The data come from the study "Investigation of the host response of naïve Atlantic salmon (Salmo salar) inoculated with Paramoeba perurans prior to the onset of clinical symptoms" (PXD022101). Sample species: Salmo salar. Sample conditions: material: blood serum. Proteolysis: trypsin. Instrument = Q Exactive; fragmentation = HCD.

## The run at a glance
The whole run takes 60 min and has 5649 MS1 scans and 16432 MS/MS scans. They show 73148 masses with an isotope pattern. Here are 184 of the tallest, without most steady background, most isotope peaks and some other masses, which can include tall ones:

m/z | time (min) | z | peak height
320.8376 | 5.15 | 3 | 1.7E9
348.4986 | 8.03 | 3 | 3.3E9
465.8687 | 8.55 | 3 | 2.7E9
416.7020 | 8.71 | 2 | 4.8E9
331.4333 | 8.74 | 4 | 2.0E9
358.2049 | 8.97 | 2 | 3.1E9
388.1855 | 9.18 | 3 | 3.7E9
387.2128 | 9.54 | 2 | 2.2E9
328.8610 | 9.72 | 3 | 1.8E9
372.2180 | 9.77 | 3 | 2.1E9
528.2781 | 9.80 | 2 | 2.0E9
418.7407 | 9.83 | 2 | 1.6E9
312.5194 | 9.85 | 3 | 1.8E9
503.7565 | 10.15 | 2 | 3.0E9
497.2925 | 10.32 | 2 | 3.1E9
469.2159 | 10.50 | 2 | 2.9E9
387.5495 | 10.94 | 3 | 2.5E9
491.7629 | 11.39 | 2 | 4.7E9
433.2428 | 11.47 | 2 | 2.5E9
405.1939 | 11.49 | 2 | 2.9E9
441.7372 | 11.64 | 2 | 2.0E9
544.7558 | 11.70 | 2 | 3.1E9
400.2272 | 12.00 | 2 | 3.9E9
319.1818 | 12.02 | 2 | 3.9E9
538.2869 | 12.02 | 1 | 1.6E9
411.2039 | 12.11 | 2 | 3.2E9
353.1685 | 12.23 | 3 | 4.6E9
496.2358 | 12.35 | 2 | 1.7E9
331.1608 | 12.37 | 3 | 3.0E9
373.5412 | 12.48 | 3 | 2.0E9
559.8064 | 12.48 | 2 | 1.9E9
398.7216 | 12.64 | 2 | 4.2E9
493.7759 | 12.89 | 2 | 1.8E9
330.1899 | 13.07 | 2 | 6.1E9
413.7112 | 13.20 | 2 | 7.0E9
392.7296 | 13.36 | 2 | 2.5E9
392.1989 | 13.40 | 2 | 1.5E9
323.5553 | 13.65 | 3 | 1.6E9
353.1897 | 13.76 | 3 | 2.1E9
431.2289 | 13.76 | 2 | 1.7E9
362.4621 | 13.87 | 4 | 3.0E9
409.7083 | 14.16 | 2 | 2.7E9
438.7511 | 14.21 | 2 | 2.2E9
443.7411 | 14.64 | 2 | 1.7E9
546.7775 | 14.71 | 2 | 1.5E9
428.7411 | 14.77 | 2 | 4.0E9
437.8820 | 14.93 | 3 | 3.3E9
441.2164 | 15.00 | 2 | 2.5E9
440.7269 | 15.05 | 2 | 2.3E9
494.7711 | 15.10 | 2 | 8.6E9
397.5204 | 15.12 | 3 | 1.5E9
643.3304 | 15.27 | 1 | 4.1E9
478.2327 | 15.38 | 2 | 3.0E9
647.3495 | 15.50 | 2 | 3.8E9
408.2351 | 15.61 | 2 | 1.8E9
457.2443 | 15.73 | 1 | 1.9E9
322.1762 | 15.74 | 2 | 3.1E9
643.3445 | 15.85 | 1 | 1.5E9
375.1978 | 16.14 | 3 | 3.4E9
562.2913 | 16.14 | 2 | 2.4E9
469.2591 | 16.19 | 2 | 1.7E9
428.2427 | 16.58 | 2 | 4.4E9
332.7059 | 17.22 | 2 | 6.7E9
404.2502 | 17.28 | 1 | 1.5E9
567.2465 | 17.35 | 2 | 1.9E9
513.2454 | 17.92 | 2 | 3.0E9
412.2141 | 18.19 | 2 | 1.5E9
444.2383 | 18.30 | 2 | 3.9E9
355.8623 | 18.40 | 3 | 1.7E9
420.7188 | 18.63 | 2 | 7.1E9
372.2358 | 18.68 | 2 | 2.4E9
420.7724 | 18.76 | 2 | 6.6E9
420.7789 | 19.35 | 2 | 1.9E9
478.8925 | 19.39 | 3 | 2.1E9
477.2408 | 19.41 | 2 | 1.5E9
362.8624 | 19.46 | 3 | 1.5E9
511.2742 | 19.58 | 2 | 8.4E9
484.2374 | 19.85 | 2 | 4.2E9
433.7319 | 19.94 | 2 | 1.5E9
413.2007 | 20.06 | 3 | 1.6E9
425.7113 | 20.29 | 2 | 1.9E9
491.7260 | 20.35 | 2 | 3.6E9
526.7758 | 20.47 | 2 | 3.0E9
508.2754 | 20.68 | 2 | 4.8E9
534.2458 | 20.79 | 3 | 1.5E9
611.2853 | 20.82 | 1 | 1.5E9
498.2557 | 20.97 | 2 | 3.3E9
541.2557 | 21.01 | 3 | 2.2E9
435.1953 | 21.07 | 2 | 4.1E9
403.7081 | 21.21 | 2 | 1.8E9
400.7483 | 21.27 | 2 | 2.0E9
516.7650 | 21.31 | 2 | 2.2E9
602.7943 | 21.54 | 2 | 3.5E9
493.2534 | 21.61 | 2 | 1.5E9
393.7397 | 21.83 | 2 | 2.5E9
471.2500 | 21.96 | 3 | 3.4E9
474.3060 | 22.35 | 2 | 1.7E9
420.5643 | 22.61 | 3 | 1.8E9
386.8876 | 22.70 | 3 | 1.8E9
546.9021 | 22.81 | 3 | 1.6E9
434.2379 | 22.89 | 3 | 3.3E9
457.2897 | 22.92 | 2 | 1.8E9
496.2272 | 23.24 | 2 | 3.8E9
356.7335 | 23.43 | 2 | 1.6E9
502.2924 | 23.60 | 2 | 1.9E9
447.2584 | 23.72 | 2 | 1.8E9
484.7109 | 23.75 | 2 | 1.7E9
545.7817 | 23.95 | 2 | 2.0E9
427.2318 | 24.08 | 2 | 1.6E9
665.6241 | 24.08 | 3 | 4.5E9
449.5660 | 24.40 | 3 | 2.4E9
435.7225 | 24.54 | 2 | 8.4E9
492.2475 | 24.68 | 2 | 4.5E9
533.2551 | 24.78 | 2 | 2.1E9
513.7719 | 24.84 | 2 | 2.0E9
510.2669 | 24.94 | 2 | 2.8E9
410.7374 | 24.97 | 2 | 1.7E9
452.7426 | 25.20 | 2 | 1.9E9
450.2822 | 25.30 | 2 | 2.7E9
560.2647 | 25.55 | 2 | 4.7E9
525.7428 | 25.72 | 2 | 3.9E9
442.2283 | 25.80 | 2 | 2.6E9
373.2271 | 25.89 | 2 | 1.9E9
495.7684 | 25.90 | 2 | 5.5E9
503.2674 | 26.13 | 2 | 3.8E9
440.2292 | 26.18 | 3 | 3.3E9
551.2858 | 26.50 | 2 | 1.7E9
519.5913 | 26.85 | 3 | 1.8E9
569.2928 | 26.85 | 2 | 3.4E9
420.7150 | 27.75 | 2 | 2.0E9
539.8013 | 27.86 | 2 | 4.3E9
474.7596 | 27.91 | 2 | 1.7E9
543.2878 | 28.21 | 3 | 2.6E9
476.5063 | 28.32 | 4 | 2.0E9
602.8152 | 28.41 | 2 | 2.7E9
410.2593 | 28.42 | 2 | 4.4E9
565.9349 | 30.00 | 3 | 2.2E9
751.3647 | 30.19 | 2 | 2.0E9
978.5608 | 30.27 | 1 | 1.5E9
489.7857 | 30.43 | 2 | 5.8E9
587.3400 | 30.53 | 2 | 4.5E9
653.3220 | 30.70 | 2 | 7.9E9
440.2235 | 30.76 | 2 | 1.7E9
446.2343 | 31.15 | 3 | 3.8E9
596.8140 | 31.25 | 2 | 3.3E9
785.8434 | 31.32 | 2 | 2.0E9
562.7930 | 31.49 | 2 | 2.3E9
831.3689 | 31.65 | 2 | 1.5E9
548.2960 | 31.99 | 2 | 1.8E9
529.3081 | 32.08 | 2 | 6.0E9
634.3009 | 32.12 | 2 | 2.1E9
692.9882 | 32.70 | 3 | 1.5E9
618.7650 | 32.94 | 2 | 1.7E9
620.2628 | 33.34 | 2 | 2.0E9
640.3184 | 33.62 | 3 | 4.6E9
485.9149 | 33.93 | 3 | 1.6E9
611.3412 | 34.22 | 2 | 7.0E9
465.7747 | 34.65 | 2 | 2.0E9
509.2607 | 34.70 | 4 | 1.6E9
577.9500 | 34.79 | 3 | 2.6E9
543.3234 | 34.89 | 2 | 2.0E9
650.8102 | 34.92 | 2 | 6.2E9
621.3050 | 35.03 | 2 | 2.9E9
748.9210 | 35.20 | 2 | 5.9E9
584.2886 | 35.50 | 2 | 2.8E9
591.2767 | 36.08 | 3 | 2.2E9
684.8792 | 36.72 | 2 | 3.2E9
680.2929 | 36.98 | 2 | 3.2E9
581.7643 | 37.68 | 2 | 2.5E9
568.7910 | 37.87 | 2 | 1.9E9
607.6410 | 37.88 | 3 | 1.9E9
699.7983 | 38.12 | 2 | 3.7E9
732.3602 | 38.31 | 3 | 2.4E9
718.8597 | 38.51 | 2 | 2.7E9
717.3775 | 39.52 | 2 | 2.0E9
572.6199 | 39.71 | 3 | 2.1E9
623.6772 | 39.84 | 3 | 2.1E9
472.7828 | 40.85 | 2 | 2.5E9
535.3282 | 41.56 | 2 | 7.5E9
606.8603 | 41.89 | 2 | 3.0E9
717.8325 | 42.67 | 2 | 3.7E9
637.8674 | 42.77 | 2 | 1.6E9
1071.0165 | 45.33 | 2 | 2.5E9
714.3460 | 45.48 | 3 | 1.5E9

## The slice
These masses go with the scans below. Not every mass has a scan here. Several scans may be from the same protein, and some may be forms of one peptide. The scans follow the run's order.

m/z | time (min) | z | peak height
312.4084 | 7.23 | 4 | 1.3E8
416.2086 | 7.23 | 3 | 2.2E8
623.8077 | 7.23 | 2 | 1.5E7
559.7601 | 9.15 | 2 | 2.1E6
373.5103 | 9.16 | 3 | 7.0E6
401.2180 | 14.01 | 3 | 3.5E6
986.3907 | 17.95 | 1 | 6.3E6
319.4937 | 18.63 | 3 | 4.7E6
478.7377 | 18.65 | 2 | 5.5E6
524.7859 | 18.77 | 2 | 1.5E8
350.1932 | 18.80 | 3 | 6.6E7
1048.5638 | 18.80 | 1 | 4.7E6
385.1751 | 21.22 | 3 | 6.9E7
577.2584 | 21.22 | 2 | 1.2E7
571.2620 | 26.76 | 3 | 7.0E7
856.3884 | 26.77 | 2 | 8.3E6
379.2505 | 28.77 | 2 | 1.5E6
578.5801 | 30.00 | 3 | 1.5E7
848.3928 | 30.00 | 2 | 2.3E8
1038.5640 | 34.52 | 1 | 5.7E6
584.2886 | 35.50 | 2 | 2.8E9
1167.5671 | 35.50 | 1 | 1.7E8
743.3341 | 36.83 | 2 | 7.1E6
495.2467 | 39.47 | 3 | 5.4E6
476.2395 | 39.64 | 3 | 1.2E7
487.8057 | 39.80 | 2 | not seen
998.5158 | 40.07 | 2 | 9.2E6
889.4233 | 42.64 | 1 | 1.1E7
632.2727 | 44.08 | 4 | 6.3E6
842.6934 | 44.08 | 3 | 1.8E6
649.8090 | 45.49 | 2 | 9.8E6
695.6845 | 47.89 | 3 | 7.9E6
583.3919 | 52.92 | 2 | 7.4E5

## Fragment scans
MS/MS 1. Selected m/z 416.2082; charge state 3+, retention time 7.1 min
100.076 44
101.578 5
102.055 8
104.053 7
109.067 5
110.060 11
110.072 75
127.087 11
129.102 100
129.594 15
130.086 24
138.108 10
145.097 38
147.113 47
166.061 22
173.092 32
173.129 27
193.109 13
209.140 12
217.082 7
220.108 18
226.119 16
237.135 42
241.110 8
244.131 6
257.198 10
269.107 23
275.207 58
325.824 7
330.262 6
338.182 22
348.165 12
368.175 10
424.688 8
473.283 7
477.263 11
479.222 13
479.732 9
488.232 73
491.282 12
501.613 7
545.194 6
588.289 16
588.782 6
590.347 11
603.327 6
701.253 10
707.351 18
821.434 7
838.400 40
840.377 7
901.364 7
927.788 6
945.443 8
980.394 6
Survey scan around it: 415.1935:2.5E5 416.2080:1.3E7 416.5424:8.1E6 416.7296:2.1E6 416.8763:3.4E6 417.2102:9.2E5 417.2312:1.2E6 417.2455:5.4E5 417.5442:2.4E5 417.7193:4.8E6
What it could be:
  ATVHMSETDKK | 0.99
Source protein: Kininogen (LOC106584303, A0A1S3PBB7)
Assigned peaks:
- imm(E), 102.055
- imm(M), 104.053
- imm(H), 110.072
- y1-H2O, 129.102
- y2-NH3++, 129.594
- y1-NH3, 130.086
- y2++, 138.108
- a2, 145.097
- y1, 147.113
- b2, 173.092
- internal VH-CO, 209.140
- internal SE, 217.082
- internal VH, 237.135
- internal HM-CO, 241.110
- internal DK, 244.131
- y2-H2O, 257.198
- internal HM, 269.107
- y2, 275.207
- y8+++, 325.824
- internal TVH, 338.182
- internal VHM, 368.175
- y8-H2O++, 479.222
- y8++, 488.232
- y4, 491.282
- y10++, 588.289
- y6, 707.351
- y7, 838.400

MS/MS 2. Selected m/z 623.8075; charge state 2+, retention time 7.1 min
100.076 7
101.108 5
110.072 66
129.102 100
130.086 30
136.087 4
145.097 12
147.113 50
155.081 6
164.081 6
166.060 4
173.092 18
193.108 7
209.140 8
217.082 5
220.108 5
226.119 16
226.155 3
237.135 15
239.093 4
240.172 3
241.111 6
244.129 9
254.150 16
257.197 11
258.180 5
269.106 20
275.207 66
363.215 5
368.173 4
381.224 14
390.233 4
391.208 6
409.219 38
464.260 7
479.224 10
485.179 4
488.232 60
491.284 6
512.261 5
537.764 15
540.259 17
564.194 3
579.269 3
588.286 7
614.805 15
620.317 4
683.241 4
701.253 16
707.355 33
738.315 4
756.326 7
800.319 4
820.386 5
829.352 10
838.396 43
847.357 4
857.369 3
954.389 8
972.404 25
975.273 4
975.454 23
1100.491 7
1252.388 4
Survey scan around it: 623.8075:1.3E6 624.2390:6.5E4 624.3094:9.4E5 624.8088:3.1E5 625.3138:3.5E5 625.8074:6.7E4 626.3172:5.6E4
Same neutral mass as scan 1, in a different charge state and at about the same time. Shared peaks include scan 1's b2, y1, y2, y4, y6, y7, y8++ and y10++.
What it could be:
  ATVHMSETDKK | 0.99
Source protein: Kininogen (LOC106584303, A0A1S3PBB7)
Assigned peaks:
- imm(K), 101.108
- imm(H), 110.072
- y1-H2O, 129.102
- y1-NH3, 130.086
- a2, 145.097
- y1, 147.113
- b2-H2O, 155.081
- b2, 173.092
- internal VH-CO, 209.140
- internal SE, 217.082
- internal VH, 237.135
- internal HM-CO, 241.111
- internal DK, 244.129
- b3-H2O, 254.150
- y2-H2O, 257.197
- y2-NH3, 258.180
- internal HM, 269.106
- y2, 275.207
- internal VHM, 368.173
- a4, 381.224
- y3, 390.233
- b4-H2O, 391.208
- b4, 409.219
- y8-H2O++, 479.224
- internal HMSE, 485.179
- y8++, 488.232
- y4, 491.284
- a5, 512.261
- y9++, 537.764
- b5, 540.259
- y10++, 588.286
- p-H2O++, 614.805
- y5, 620.317
- y6, 707.355
- b7-H2O, 738.315
- b7, 756.326
- y7-H2O, 820.386
- y7, 838.396
- b8, 857.369
- b9-H2O, 954.389
- b9, 972.404
- y8, 975.454
- b10, 1100.491

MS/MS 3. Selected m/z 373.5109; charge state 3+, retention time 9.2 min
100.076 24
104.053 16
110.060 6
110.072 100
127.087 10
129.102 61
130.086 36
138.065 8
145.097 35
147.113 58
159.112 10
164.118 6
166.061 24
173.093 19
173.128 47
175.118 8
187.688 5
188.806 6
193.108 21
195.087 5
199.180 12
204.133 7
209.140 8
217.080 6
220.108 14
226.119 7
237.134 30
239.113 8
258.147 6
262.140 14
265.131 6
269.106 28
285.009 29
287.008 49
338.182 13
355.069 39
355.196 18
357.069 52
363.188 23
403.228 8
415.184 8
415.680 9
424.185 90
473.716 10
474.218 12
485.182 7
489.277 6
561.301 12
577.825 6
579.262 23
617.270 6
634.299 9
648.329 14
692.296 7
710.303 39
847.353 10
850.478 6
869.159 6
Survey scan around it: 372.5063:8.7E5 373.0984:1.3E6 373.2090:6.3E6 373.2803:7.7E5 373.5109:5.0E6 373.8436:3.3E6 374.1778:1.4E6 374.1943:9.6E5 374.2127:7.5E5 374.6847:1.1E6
Against scan 2, the neutral mass is about 128.09 Da lighter. The peaks in common include scan 2's b2 and y1. Moved by the same mass, divided by the ion's charge: that scan's y3 to 262.140 (y2 here), y4 to 363.188 (y3 here), y6 to 579.262 (y5 here), y7 to 710.303 (y6 here), y8++ to 424.185 (y7++ here).
What it could be:
  ATVHMSETDK | 0.99
Source protein: Kininogen (LOC106584303, A0A1S3PBB7)
Assigned peaks:
- imm(M), 104.053
- imm(H), 110.072
- y1-H2O, 129.102
- y1-NH3, 130.086
- a2, 145.097
- y1, 147.113
- b2, 173.093
- internal VH-CO, 209.140
- internal SE, 217.080
- internal VH, 237.134
- y2, 262.140
- internal HM, 269.106
- internal TVH, 338.182
- y3, 363.188
- y7-H2O++, 415.184
- y7++, 424.185
- y8++, 473.716
- y4-H2O, 474.218
- internal HMSE, 485.182
- y5, 579.262
- y6-H2O, 692.296
- y6, 710.303

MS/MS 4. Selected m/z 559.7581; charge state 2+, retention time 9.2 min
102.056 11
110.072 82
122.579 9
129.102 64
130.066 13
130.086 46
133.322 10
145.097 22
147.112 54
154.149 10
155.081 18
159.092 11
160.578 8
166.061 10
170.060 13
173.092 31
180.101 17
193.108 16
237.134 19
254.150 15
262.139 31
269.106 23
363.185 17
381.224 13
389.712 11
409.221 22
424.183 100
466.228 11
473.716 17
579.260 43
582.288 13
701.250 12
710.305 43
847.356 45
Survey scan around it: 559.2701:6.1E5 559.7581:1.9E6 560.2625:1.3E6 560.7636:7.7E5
The same neutral mass as scan 3, at another charge and at about the same time. Shared peaks include that scan's b2, y1, y2, y3, y5, y6, y7++ and y8++.
What it could be:
  ATVHMSETDK | 0.99
Source protein: Kininogen (LOC106584303, A0A1S3PBB7)
Assigned peaks:
- imm(E), 102.056
- imm(H), 110.072
- y1-H2O, 129.102
- y1-NH3, 130.086
- a2, 145.097
- y1, 147.112
- b2-H2O, 155.081
- b2, 173.092
- internal VH, 237.134
- b3-H2O, 254.150
- y2, 262.139
- internal HM, 269.106
- y3, 363.185
- a4, 381.224
- b4, 409.221
- y7++, 424.183
- y8++, 473.716
- y5, 579.260
- y6, 710.305
- y7, 847.356

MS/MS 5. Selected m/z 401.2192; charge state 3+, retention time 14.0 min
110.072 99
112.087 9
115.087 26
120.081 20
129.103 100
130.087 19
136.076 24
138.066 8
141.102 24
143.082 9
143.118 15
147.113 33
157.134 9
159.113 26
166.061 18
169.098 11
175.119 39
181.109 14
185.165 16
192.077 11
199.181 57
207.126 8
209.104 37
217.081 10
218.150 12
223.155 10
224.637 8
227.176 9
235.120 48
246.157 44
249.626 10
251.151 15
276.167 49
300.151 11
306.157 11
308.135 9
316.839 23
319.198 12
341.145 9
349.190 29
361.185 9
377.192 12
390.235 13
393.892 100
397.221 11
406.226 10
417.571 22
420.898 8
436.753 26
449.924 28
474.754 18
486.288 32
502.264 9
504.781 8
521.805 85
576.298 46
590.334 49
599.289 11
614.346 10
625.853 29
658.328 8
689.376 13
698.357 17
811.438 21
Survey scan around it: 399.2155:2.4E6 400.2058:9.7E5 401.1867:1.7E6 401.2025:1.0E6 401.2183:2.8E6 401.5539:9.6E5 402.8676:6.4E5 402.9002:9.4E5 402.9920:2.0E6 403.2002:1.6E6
What it could be:
  GVPHLVTHDAR | 0.99
Source protein: 40S ribosomal protein S4 (RS4, B5XA15)
Assigned peaks:
- imm(H), 110.072
- imm(R-NH3), 112.087
- a2, 129.103
- y1, 175.119
- y2, 246.157
- y4++, 249.626
- y5++, 300.151
- y8+++, 316.839
- y9+++, 349.190
- y3, 361.185
- y7-H2O++, 397.221
- y7++, 406.226
- y8++, 474.754
- b5-H2O, 486.288
- y5, 599.289
- y6, 698.357
- y7, 811.438

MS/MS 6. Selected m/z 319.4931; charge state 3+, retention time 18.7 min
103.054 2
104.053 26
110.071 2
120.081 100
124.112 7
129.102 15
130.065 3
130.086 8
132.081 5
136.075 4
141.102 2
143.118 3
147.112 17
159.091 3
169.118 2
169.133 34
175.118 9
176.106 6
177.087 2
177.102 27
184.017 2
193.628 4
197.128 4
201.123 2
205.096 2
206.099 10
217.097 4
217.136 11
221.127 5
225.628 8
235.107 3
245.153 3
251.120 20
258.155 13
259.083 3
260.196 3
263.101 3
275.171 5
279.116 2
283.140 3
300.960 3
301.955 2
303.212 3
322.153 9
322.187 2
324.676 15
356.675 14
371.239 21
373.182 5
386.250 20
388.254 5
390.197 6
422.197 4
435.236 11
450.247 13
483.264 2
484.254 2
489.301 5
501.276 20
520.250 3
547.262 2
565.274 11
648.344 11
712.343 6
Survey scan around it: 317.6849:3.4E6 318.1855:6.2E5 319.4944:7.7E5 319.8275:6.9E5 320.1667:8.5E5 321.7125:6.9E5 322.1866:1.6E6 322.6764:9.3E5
What it could be:
  LMFDM(ox)RK | 0.99
Source protein: Kininogen (LOC106584303, A0A1S3PBB7)
Assigned peaks:
- imm(M), 104.053
- imm(F), 120.081
- y1-H2O, 129.102
- y1-NH3, 130.086
- y1, 147.112
- y3-CH4SO++, 193.628
- a2, 217.136
- y3++, 225.628
- y4++, 283.140
- y2, 303.212
- y5-CH4SO++, 324.676
- y5++, 356.675
- y3-CH4SO, 386.250
- y6-CH4SO++, 390.197
- y6++, 422.197
- y3, 450.247
- y4-CH4SO, 501.276
- y4-H2O, 547.262
- y4, 565.274
- y5-CH4SO, 648.344
- y5, 712.343

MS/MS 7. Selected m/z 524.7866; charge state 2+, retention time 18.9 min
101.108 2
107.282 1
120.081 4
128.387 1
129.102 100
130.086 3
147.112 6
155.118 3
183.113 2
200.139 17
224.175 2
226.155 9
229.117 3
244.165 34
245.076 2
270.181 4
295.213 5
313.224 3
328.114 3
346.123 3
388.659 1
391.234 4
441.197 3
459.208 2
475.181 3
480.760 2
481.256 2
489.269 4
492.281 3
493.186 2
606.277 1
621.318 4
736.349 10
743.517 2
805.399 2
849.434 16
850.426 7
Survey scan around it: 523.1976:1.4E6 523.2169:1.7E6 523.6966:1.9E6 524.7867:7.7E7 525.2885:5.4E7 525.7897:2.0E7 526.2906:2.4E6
What it could be:
  AKIDETFPK | 0.99
Source protein: Apolipoprotein C-I (apoc1, A0A1S3N6L4)
Assigned peaks:
- imm(K), 101.108
- imm(F), 120.081
- y1-H2O, 129.102
- y1-NH3, 130.086
- y1, 147.112
- b2-NH3, 183.113
- b2, 200.139
- y2-H2O, 226.155
- internal ID, 229.117
- y2, 244.165
- internal DE, 245.076
- b3-H2O, 295.213
- b3, 313.224
- internal DET-H2O, 328.114
- internal DET, 346.123
- y3, 391.234
- internal IDET, 459.208
- y8++, 489.269
- y4, 492.281
- y5, 621.318
- y6, 736.349
- y7, 849.434

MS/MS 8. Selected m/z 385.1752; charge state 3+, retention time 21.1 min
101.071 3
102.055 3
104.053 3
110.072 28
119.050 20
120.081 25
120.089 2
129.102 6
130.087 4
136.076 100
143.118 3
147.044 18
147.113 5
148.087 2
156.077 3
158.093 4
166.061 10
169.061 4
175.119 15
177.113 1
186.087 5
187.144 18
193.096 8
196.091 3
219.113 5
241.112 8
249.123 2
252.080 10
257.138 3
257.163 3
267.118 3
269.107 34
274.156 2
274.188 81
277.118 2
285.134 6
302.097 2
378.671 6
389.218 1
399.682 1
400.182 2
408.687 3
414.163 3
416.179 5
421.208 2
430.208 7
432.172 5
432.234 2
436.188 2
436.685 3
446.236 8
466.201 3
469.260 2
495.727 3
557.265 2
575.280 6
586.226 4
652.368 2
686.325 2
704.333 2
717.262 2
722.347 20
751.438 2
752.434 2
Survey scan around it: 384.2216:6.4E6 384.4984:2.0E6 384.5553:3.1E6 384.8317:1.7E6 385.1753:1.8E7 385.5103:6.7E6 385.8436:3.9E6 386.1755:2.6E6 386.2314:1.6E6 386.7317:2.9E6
What it could be:
  YMHFEGDVR | 0.99
Source protein: Galectin (LEG, B5X805)
Assigned peaks:
- imm(E), 102.055
- imm(M), 104.053
- imm(H), 110.072
- imm(F), 120.081
- imm(Y), 136.076
- y1-NH3, 158.093
- y1, 175.119
- internal MH-CO, 241.112
- internal FE-CO, 249.123
- internal HF-CO, 257.138
- y2-NH3, 257.163
- a2, 267.118
- internal MH, 269.107
- y2, 274.188
- internal FE, 277.118
- internal HF, 285.134
- internal EGD, 302.097
- y3, 389.218
- b3-H2O, 414.163
- internal MHF, 416.179
- y7++, 430.208
- b3, 432.172
- y4, 446.236
- y8++, 495.727
- y5-H2O, 557.265
- y5, 575.280
- y6-H2O, 704.333
- y6, 722.347

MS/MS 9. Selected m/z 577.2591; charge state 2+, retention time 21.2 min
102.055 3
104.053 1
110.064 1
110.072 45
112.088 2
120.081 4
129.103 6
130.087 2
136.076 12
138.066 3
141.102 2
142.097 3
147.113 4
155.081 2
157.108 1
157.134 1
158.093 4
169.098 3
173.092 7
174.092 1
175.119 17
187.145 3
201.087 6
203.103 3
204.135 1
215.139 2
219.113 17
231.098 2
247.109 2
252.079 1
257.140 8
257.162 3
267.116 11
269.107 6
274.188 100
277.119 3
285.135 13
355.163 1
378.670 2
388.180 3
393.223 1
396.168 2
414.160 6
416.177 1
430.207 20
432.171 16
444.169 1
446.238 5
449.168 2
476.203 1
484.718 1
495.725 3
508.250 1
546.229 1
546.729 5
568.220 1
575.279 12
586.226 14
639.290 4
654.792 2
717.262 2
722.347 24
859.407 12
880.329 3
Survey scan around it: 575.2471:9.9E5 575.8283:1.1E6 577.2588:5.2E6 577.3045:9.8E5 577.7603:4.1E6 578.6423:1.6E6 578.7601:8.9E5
Same neutral mass as scan 8, in a different charge state and at about the same time. Recurring here: scan 8's b3, y1, y2, y4, y5, y6, y7++ and y8++.
What it could be:
  YMHFEGDVR | 0.99
Source protein: Galectin (LEG, B5X805)
Assigned peaks:
- imm(E), 102.055
- imm(M), 104.053
- imm(H), 110.072
- imm(R-NH3), 112.088
- imm(F), 120.081
- imm(Y), 136.076
- y1-H2O, 157.108
- y1-NH3, 158.093
- y1, 175.119
- internal HF-CO, 257.140
- y2-NH3, 257.162
- a2, 267.116
- internal MH, 269.107
- y2, 274.188
- internal FE, 277.119
- internal HF, 285.135
- b3-H2O, 414.160
- internal MHF, 416.177
- y7++, 430.207
- b3, 432.171
- y4, 446.238
- internal FEGD, 449.168
- y8++, 495.725
- y5, 575.279
- y6, 722.347
- y7, 859.407
- b7, 880.329

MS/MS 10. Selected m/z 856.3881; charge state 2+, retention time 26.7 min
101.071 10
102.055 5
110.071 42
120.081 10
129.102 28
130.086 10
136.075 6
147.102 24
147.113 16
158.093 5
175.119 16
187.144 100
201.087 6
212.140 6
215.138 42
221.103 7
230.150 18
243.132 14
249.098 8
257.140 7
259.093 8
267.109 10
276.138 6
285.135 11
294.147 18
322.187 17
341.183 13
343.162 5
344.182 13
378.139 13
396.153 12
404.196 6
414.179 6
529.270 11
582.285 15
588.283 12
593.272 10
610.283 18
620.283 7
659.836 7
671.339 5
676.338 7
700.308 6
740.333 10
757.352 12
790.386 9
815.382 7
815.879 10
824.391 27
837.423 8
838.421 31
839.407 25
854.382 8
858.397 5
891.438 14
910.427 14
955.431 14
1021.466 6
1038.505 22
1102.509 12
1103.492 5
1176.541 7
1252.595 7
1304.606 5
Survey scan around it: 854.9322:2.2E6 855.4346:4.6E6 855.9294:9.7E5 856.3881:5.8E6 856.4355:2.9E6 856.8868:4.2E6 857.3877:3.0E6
What it could be:
  TIEEHFTNFGNQM(ox)K | 0.99
Source protein: Apolipoprotein C-I (apoc1, A0A1S3N6L4)
Assigned peaks:
- imm(Q), 101.071
- imm(E), 102.055
- imm(H), 110.071
- imm(F), 120.081
- y1-H2O, 129.102
- y1-NH3, 130.086
- y1, 147.113
- a2, 187.144
- b2, 215.138
- y2-CH4SO, 230.150
- internal IE, 243.132
- internal EH-H2O, 249.098
- internal HF-CO, 257.140
- internal EE, 259.093
- internal EH, 267.109
- y2-H2O, 276.138
- internal HF, 285.135
- y2, 294.147
- b3, 344.182
- internal EEH-H2O, 378.139
- internal EEH, 396.153
- y3-H2O, 404.196
- internal EHF, 414.179
- y5-CH4SO, 529.270
- a5, 582.285
- y10-CH4SO++, 588.283
- y5, 593.272
- b5, 610.283
- y10++, 620.283
- y6-CH4SO, 676.338
- y6, 740.333
- b6, 757.352
- y7-CH4SO, 790.386
- p-CH4SO++, 824.391
- y7, 854.382
- b7, 858.397
- y8, 955.431
- y9-CH4SO, 1038.505
- y9, 1102.509
- b10, 1176.541
- y11-CH4SO, 1304.606

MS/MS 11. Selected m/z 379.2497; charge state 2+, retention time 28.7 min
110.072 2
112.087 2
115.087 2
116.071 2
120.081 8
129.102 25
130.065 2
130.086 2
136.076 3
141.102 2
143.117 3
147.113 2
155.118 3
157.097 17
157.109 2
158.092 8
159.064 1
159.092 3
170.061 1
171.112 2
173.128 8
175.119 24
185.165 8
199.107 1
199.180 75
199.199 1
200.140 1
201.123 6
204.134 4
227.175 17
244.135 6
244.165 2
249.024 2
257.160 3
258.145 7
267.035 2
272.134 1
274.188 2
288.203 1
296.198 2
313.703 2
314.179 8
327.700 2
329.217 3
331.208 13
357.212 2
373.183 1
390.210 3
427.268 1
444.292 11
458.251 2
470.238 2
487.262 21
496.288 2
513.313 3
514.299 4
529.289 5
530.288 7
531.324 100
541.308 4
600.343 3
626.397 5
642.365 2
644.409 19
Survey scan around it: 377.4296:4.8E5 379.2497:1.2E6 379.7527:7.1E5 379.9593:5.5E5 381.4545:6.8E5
What it could be:
  LLSLGVR | 0.99
Source protein: Carboxypeptidase (LOC106562245, A0A1S3KW11)
Assigned peaks:
- imm(R-NH3), 112.087
- internal GV-CO, 129.102
- internal LG-CO, 143.117
- internal GV, 157.097
- y1-H2O, 157.109
- y1-NH3, 158.092
- internal LG, 171.112
- internal LS-CO, 173.128
- y1, 175.119
- a2, 199.180
- internal LS, 201.123
- b2, 227.175
- y2-NH3, 257.160
- internal SLG, 258.145
- y2, 274.188
- b3-H2O, 296.198
- y6-H2O++, 313.703
- y3-NH3, 314.179
- y3, 331.208
- internal SLGV, 357.212
- y4-NH3, 427.268
- y4, 444.292
- y5-H2O, 513.313
- y5-NH3, 514.299
- y5, 531.324
- y6-H2O, 626.397
- y6, 644.409

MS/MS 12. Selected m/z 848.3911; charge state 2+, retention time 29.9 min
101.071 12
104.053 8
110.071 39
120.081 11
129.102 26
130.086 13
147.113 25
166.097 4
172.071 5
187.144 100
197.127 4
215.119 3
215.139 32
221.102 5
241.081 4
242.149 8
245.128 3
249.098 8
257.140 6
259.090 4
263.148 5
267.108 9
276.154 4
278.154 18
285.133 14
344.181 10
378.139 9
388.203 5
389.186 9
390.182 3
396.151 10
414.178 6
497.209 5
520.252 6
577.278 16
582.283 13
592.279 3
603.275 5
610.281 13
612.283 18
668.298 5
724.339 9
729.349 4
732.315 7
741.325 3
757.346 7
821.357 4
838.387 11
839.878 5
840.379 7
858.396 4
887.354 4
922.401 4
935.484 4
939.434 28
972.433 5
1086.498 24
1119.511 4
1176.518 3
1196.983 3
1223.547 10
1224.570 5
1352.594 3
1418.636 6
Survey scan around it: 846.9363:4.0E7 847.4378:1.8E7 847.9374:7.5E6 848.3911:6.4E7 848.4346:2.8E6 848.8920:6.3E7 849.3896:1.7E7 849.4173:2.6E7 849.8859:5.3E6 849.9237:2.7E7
Against scan 10, this peptide measures about 15.99 Da lighter. The peaks in common include scan 10's b2, b3, b5, b6, b7, b10 and y1. Moved by the same mass: scan 10's y2 to 278.154, y5 to 577.278, y6 to 724.339, y7 to 838.387, y8 to 939.434.
What it could be:
  TIEEHFTNFGNQMK | 0.99
Source protein: Apolipoprotein C-I (apoc1, A0A1S3N6L4)
Assigned peaks:
- imm(Q), 101.071
- imm(M), 104.053
- imm(H), 110.071
- imm(F), 120.081
- y1-H2O, 129.102
- y1-NH3, 130.086
- y1, 147.113
- internal GN, 172.071
- a2, 187.144
- b2-H2O, 197.127
- b2, 215.139
- internal EE-H2O, 241.081
- internal EH-H2O, 249.098
- internal HF-CO, 257.140
- internal EE, 259.090
- internal EH, 267.108
- y2, 278.154
- internal HF, 285.133
- b3, 344.181
- internal EEH-H2O, 378.139
- y3-H2O, 388.203
- y3-NH3, 389.186
- internal EEH, 396.151
- internal EHF, 414.178
- y4, 520.252
- y5, 577.278
- a5, 582.283
- b5-H2O, 592.279
- y10-H2O++, 603.275
- b5, 610.281
- y10++, 612.283
- y11-NH3++, 668.298
- y6, 724.339
- a6, 729.349
- y12-H2O++, 732.315
- y12++, 741.325
- b6, 757.346
- y7-NH3, 821.357
- y7, 838.387
- p-NH3++, 839.878
- b7-H2O, 840.379
- b7, 858.396
- y8-NH3, 922.401
- y8, 939.434
- b8, 972.433
- y9, 1086.498
- b9, 1119.511
- b10, 1176.518
- y10, 1223.547
- y11, 1352.594
- b12, 1418.636

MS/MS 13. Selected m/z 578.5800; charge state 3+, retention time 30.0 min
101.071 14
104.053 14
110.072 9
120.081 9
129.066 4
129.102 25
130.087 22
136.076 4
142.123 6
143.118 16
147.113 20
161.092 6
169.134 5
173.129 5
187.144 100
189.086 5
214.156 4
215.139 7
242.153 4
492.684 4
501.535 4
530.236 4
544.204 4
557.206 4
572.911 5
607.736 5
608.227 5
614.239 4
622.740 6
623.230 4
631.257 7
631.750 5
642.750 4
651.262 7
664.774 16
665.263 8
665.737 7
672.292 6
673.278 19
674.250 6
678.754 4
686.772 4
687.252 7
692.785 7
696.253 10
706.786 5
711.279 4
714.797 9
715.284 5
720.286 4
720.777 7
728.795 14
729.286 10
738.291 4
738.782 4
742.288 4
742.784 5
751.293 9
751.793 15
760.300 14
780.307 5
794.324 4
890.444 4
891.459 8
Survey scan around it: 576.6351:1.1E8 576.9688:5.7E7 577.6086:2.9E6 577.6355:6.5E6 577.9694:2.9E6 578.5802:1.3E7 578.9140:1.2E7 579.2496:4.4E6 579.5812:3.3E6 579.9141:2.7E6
What it could be:
  TIEEHFTNFGNQMK plus a calcium ion in place of two protons (+37.947 Da), site not determined | 0.40
  another sequence or form | 0.60
Source protein: Apolipoprotein C-I (apoc1, A0A1S3N6L4), if the peptide is right
Assigned peaks:
- imm(Q), 101.071
- imm(M), 104.053
- imm(H), 110.072
- imm(F), 120.081
- y1-H2O, 129.102
- y1-NH3, 130.087
- y1, 147.113
- a2, 187.144
- b2, 215.139
- p-NH3+++, 572.911
- b12-NH3++, 720.286
- b12++, 728.795
- y12-H2O++, 751.293
- y12-NH3++, 751.793
- y12++, 760.300

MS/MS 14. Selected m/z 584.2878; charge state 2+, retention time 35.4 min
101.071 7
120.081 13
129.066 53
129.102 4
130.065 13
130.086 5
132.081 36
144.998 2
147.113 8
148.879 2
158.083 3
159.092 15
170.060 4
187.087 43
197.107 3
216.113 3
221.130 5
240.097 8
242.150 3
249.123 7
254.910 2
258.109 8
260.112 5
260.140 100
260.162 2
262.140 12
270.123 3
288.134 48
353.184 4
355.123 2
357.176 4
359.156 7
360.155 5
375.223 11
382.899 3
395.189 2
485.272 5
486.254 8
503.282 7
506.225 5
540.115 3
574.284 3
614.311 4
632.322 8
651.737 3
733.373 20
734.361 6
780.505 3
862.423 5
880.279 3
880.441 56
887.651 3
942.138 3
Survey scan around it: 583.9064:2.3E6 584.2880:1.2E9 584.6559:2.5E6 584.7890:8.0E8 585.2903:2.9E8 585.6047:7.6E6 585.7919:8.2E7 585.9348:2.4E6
What it could be:
  TWFTEQLDK | 0.99
Source protein: Apolipoprotein C-I (apoc1, A0A1S3N6L4)
Assigned peaks:
- imm(Q), 101.071
- imm(F), 120.081
- y1-H2O, 129.102
- y1-NH3, 130.086
- y1, 147.113
- imm(W), 159.092
- internal FT-CO, 221.130
- internal EQ-H2O, 240.097
- internal QL, 242.150
- internal FT, 249.123
- internal EQ, 258.109
- a2, 260.140
- y2, 262.140
- b2-H2O, 270.123
- b2, 288.134
- internal QLD, 357.176
- internal TEQ, 359.156
- y3, 375.223
- y4-H2O, 485.272
- y4-NH3, 486.254
- y4, 503.282
- internal FTEQ, 506.225
- y5-H2O, 614.311
- y5, 632.322
- y6, 733.373
- y7-H2O, 862.423
- y7, 880.441

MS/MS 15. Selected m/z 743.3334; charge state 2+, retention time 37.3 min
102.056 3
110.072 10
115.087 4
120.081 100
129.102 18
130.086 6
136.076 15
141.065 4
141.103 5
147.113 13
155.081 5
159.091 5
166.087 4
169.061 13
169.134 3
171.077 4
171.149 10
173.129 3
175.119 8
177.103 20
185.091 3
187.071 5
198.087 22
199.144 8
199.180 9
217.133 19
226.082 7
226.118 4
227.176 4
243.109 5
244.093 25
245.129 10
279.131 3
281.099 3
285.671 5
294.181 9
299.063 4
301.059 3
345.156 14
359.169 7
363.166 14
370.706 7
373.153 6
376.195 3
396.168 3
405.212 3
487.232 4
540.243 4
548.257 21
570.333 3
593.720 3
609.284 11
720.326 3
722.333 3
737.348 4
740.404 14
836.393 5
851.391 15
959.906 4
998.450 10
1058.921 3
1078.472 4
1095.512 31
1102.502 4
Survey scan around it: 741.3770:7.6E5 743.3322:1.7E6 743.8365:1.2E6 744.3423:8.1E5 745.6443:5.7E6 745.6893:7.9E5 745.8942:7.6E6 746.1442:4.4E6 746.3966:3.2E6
What it could be:
  EGGFPFNQGEEFK | 0.99
Source protein: Galectin (LEG, B5X805)
Assigned peaks:
- a1, 102.056
- imm(F), 120.081
- y1-H2O, 129.102
- y1-NH3, 130.086
- y1, 147.113
- b2-H2O, 169.061
- b2, 187.071
- internal FP-CO, 217.133
- b3-H2O, 226.082
- internal NQ, 243.109
- b3, 244.093
- internal FP, 245.129
- y2, 294.181
- internal PFN, 359.169
- b4-H2O, 373.153
- y3-H2O, 405.212
- internal PFNQ, 487.232
- y9++, 548.257
- y5, 609.284
- y6-NH3, 720.326
- y6, 737.348
- y7, 851.391
- y8, 998.450
- y9, 1095.512

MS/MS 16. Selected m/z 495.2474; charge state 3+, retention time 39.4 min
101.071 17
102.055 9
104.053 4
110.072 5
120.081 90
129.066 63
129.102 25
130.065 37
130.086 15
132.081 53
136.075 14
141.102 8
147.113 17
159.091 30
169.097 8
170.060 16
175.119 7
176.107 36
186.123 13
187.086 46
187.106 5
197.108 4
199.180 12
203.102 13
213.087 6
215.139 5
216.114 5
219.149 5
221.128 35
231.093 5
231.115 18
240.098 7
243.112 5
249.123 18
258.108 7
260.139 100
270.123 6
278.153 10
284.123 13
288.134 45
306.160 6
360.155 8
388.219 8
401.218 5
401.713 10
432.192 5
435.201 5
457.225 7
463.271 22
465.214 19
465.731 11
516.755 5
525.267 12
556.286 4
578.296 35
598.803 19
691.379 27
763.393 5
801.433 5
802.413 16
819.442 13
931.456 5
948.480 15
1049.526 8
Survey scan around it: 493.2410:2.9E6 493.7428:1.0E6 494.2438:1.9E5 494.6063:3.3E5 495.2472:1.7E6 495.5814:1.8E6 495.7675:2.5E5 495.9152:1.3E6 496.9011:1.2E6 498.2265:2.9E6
Compared with scan 14, this peptide measures about 316.16 Da heavier. Recurring here: that scan's b2 and y1. Moved by the same mass: scan 14's y2 to 578.296 (y4 here), y3 to 691.379 (y5 here), y4 to 819.442 (y6 here), y5 to 948.480 (y7 here), y6 to 1049.526 (y8 here).
What it could be:
  TWFTEQLDK(cam)MK | 0.90
Source protein: Apolipoprotein C-I (apoc1, A0A1S3N6L4)
Assigned peaks:
- imm(Q), 101.071
- imm(E), 102.055
- imm(M), 104.053
- imm(F), 120.081
- y1-H2O, 129.102
- y1-NH3, 130.086
- y1, 147.113
- imm(W), 159.091
- internal FT-CO, 221.128
- internal EQ-H2O, 240.098
- internal FT, 249.123
- internal EQ, 258.108
- a2, 260.139
- b2-H2O, 270.123
- y2, 278.153
- b2, 288.134
- y6-H2O++, 401.218
- y6-NH3++, 401.713
- internal DK(cam)M, 432.192
- b3, 435.201
- y3, 463.271
- y8-NH3++, 516.755
- y8++, 525.267
- y4, 578.296
- y9++, 598.803
- y5, 691.379
- y6-H2O, 801.433
- y6-NH3, 802.413
- y6, 819.442
- y7-NH3, 931.456
- y7, 948.480
- y8, 1049.526

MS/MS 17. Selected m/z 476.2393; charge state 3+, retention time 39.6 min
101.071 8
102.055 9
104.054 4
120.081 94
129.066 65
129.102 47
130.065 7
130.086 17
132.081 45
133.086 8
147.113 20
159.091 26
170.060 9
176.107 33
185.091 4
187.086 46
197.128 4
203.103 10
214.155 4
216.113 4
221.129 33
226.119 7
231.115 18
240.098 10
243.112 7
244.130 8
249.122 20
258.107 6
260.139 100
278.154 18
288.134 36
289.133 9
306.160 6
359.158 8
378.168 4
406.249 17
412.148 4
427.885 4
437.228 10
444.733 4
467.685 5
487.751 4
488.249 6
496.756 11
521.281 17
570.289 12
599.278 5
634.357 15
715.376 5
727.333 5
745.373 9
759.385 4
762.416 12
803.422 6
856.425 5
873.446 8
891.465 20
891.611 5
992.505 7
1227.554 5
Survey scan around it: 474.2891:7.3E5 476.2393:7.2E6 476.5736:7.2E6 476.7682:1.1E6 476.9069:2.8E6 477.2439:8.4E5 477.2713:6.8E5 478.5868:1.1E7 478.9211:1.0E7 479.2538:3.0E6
Relative to scan 16, this peptide measures about 57.02 Da lighter. Recurring here: scan 16's b2, y1 and y2. Moved by the same mass: that scan's y3 to 406.249, y4 to 521.281, y5 to 634.357, y6 to 762.416, y7 to 891.465.
What it could be:
  TWFTEQLDKMK | 0.99
Source protein: Apolipoprotein C-I (apoc1, A0A1S3N6L4)
Assigned peaks:
- imm(Q), 101.071
- imm(E), 102.055
- imm(M), 104.054
- imm(F), 120.081
- y1-H2O, 129.102
- y1-NH3, 130.086
- y1, 147.113
- imm(W), 159.091
- internal FT-CO, 221.129
- internal FT-H2O, 231.115
- internal EQ-H2O, 240.098
- internal DK, 244.130
- internal FT, 249.122
- internal EQ, 258.107
- a2, 260.139
- y2, 278.154
- b2, 288.134
- internal TEQ, 359.158
- internal FTE, 378.168
- y3, 406.249
- y7-H2O++, 437.228
- y8-H2O++, 487.751
- y8-NH3++, 488.249
- y8++, 496.756
- y4, 521.281
- y9++, 570.289
- y5, 634.357
- y6, 762.416
- y7-H2O, 873.446
- y7, 891.465
- y8, 992.505

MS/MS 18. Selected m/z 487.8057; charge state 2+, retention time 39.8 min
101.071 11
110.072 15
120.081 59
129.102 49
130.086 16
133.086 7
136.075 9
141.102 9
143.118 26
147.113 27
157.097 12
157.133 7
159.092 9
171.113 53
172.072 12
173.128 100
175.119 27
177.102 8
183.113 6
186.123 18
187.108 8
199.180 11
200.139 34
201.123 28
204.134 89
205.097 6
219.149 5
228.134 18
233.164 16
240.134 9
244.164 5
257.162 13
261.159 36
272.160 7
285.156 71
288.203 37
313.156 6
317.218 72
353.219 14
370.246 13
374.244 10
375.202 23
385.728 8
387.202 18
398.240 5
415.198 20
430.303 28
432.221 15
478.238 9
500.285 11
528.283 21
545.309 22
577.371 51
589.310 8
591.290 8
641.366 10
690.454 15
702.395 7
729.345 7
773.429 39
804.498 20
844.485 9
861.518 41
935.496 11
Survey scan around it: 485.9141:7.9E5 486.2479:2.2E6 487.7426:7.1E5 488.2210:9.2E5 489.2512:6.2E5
What it could be:
  LGNIFIIGK | 0.99
Source protein: 40S ribosomal protein S4 (RS4, B5XA15)
Assigned peaks:
- imm(F), 120.081
- y1-H2O, 129.102
- y1-NH3, 130.086
- a2, 143.118
- y1, 147.113
- b2, 171.113
- internal GN, 172.072
- y2-H2O, 186.123
- y2-NH3, 187.108
- internal NI-CO, 200.139
- y2, 204.134
- internal NI, 228.134
- internal IF-CO, 233.164
- a3, 257.162
- internal IF, 261.159
- b3, 285.156
- y3, 317.218
- a4, 370.246
- internal IFI, 374.244
- internal NIF, 375.202
- b4, 398.240
- y4, 430.303
- internal GNIF, 432.221
- b5-NH3, 528.283
- b5, 545.309
- y5, 577.371
- b6-NH3, 641.366
- y6, 690.454
- y7, 804.498
- y8-NH3, 844.485
- y8, 861.518

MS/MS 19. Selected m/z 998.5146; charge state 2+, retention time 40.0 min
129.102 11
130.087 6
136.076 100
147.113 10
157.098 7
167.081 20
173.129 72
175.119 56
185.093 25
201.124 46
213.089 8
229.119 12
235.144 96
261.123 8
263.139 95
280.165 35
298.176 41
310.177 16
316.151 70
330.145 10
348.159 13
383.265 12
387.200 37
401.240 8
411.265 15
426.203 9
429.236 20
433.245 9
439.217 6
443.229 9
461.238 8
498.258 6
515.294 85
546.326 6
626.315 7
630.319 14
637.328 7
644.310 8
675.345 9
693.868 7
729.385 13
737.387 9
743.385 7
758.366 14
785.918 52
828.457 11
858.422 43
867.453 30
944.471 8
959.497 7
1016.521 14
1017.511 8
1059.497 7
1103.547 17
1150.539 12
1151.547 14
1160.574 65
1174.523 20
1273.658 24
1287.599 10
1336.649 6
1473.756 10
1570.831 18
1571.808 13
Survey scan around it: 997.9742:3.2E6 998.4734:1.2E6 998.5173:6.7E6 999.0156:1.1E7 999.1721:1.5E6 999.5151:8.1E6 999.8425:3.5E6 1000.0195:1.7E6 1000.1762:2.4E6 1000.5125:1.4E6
What it could be: unknown

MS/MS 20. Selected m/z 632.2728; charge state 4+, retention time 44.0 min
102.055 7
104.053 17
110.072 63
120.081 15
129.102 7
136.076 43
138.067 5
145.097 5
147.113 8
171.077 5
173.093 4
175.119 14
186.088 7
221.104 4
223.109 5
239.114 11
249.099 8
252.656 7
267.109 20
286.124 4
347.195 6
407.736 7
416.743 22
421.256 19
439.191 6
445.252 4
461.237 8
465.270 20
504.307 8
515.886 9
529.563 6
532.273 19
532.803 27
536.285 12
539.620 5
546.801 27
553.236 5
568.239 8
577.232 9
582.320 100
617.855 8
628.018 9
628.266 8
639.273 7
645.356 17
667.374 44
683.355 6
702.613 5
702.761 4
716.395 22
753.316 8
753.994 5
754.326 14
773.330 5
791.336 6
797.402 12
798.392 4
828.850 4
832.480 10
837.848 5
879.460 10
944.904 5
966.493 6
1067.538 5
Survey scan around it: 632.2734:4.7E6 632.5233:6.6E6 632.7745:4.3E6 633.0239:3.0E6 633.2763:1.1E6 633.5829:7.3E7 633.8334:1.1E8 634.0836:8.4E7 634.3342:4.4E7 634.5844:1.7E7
What it could be:
  HETAEANVEC(cam)APGPLDNFDVFR plus a calcium ion in place of two protons (+37.947 Da), site not determined | 0.90
Source protein: Kininogen (LOC106584303, A0A1S3PBB7)
Assigned peaks:
- imm(E), 102.055
- imm(H), 110.072
- imm(F), 120.081
- y1, 175.119
- a2, 239.114
- b2-H2O, 249.099
- b2, 267.109
- y3, 421.256
- b4, 439.191
- y4, 536.285
- b5, 568.239
- p-NH3++++, 628.018
- p-NH3++++ 13C, 628.266
- b6, 639.273
- y5, 683.355
- b7, 753.316
- y13++, 773.330
- y6, 797.402
- y14-H2O++, 828.850
- y14++, 837.848

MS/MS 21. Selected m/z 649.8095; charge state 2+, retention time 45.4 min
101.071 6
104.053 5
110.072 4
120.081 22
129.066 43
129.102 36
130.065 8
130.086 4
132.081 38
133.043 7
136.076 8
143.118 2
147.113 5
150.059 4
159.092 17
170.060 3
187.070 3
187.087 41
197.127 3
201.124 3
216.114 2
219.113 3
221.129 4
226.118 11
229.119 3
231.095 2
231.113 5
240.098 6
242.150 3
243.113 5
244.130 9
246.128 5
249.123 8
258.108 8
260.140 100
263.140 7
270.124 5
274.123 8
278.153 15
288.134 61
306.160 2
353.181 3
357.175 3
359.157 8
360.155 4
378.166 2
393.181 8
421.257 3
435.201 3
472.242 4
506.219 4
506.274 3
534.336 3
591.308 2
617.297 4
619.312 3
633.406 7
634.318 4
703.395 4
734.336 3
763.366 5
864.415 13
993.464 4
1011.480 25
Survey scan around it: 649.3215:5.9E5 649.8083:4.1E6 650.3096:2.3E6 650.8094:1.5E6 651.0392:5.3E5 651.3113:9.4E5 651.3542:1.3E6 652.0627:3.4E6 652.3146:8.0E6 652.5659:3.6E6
Against scan 17, the neutral mass is about 128.09 Da lighter. Shared peaks include that scan's b2. Moved by the same mass: scan 17's y2 to 150.059 (y1 here), y3 to 278.153 (y2 here), y4 to 393.181 (y3 here), y6 to 634.318 (y5 here), y7 to 763.366 (y6 here).
What it could be:
  TWFTEQLDKM | 0.99
Source protein: Apolipoprotein C-I (apoc1, A0A1S3N6L4)
Assigned peaks:
- imm(Q), 101.071
- imm(M), 104.053
- imm(F), 120.081
- y1, 150.059
- imm(W), 159.092
- internal LD-CO, 201.124
- internal FT-CO, 221.129
- internal LD, 229.119
- internal FT-H2O, 231.113
- internal EQ-H2O, 240.098
- internal QL, 242.150
- internal DK, 244.130
- internal FT, 249.123
- internal EQ, 258.108
- a2, 260.140
- b2-H2O, 270.124
- y2, 278.153
- b2, 288.134
- internal QLD, 357.175
- internal TEQ, 359.157
- internal FTE-H2O, 360.155
- internal FTE, 378.166
- y3, 393.181
- b3, 435.201
- internal TEQL, 472.242
- y5-NH3, 617.297
- y5, 634.318
- y6, 763.366
- y7, 864.415
- y8-H2O, 993.464
- y8, 1011.480

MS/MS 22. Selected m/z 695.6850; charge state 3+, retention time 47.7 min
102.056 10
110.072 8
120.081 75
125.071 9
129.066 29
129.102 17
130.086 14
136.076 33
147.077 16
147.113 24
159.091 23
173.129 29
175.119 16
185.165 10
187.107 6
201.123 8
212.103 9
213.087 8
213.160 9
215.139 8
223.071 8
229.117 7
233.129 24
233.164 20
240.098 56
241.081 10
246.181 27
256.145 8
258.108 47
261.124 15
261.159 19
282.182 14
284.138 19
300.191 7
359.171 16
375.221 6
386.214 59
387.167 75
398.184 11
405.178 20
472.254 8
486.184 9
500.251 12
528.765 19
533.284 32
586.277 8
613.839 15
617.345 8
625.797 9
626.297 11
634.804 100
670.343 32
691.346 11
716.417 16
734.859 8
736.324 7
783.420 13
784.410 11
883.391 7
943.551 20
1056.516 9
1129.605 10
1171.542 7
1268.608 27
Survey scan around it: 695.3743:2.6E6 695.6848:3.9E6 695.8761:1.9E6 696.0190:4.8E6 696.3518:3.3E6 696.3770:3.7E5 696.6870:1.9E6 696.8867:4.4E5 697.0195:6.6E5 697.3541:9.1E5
What it could be:
  EQFLVSLPDGSEIHFPNR | 0.99
Source protein: Galectin (LEG, B5X805)
Assigned peaks:
- a1, 102.056
- imm(H), 110.072
- imm(F), 120.081
- internal SL-CO, 173.129
- y1, 175.119
- internal LV-CO, 185.165
- internal VS, 187.107
- internal SL, 201.123
- internal PN, 212.103
- internal PD, 213.087
- internal LV, 213.160
- internal FL-CO, 233.164
- b2-H2O, 240.098
- b2-NH3, 241.081
- b2, 258.108
- internal FL, 261.159
- internal LVS-H2O, 282.182
- internal LVS, 300.191
- internal FPN, 359.171
- y3, 386.214
- b3-H2O, 387.167
- b3, 405.178
- internal PDGSE, 486.184
- y8++, 500.251
- y9++, 528.765
- y4, 533.284
- y10++, 586.277
- y11-H2O++, 625.797
- y11-NH3++, 626.297
- y11++, 634.804
- y5, 670.343
- y12++, 691.346
- y13++, 734.859
- y6, 783.420
- y14++, 784.410
- y9, 1056.516
- y10, 1171.542
- y11, 1268.608
Probable second peptide in the scan: YPWNIVEIEVK, 2+, precursor 695.37. Ions: y1 147.113, y2 246.181, b2 261.124, y3 375.221, y5 617.345, y6 716.417, y8 943.551

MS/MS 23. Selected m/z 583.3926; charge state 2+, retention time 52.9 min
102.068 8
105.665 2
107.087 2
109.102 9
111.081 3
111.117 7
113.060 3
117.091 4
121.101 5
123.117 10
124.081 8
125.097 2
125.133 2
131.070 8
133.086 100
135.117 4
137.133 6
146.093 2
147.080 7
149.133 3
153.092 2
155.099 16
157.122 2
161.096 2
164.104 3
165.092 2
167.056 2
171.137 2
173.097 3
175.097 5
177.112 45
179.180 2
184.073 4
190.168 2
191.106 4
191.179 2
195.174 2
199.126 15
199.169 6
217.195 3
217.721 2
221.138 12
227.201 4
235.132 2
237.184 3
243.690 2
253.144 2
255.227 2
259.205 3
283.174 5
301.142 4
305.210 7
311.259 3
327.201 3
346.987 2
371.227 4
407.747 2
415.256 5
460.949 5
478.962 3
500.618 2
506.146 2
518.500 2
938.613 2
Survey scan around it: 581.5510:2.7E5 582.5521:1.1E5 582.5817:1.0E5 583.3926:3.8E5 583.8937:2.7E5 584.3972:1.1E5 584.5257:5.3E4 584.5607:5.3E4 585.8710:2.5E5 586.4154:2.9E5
What it could be: unknown

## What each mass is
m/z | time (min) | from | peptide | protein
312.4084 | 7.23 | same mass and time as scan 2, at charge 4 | ATVHMSETDKK | LOC106584303
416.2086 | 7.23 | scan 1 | ATVHMSETDKK | LOC106584303
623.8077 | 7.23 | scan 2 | ATVHMSETDKK | LOC106584303
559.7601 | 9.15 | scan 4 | ATVHMSETDK | LOC106584303
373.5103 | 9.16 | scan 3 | ATVHMSETDK | LOC106584303
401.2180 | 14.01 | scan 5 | GVPHLVTHDAR | RS4
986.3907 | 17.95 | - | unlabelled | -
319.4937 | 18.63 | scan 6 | LMFDM(ox)RK | LOC106584303
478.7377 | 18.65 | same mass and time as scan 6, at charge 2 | LMFDM(ox)RK | LOC106584303
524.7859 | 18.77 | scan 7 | AKIDETFPK | apoc1
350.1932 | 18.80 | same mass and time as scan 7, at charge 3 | AKIDETFPK | apoc1
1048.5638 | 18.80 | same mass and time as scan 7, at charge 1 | AKIDETFPK | apoc1
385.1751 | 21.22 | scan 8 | YMHFEGDVR | LEG
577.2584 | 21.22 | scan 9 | YMHFEGDVR | LEG
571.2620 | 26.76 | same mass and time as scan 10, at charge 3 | TIEEHFTNFGNQM(ox)K | apoc1
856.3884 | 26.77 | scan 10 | TIEEHFTNFGNQM(ox)K | apoc1
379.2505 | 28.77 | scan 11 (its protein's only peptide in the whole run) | LLSLGVR | Carboxypeptidase (A0A1S3KW11) (rests on one peptide)
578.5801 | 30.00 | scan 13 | TIEEHFTNFGNQMK with a calcium ion in place of two protons (+37.947 Da); the site is not settled (only a guess) | apoc1, if the peptide is right
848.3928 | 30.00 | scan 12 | TIEEHFTNFGNQMK | apoc1
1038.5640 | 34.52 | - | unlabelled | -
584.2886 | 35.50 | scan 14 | TWFTEQLDK | apoc1
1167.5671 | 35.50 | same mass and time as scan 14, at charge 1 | TWFTEQLDK | apoc1
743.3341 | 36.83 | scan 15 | EGGFPFNQGEEFK | LEG
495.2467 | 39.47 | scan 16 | TWFTEQLDK(cam)MK | apoc1
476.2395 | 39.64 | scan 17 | TWFTEQLDKMK | apoc1
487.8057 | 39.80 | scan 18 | LGNIFIIGK | RS4
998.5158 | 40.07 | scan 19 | unlabelled | -
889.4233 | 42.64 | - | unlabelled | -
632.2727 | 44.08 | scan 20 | HETAEANVEC(cam)APGPLDNFDVFR with a calcium ion in place of two protons (+37.947 Da) (unlocalised) | LOC106584303
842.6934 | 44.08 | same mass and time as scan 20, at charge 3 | HETAEANVEC(cam)APGPLDNFDVFR with a calcium ion in place of two protons (+37.947 Da); the site is not settled | LOC106584303
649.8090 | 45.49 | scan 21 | TWFTEQLDKM | apoc1
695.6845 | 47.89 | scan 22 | EQFLVSLPDGSEIHFPNR | LEG
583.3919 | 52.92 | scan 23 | unlabelled | -

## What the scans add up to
- Scans 1, 2, 3, 4, 6 and 20: 4 peptides of Kininogen (LOC106584303, A0A1S3PBB7). These scans cover residues 117-127, 202-208 and 245-266 of its 375 residues.
- Scans 5 and 18: 2 peptides of 40S ribosomal protein S4 (RS4, B5XA15). These scans cover residues 135-145 and 222-230 of its 263 residues.
- Scans 7, 10, 12, 14, 16, 17 and 21: 5 peptides of Apolipoprotein C-I (apoc1, A0A1S3N6L4). These scans cover residues 26-39 and 67-86 of its 87 residues. Scan 13 may belong here too.
- Scans 8, 9, 15 and 22: 3 peptides of Galectin (LEG, B5X805). These scans cover residues 74-86, 94-111 and 119-127 of its 134 residues.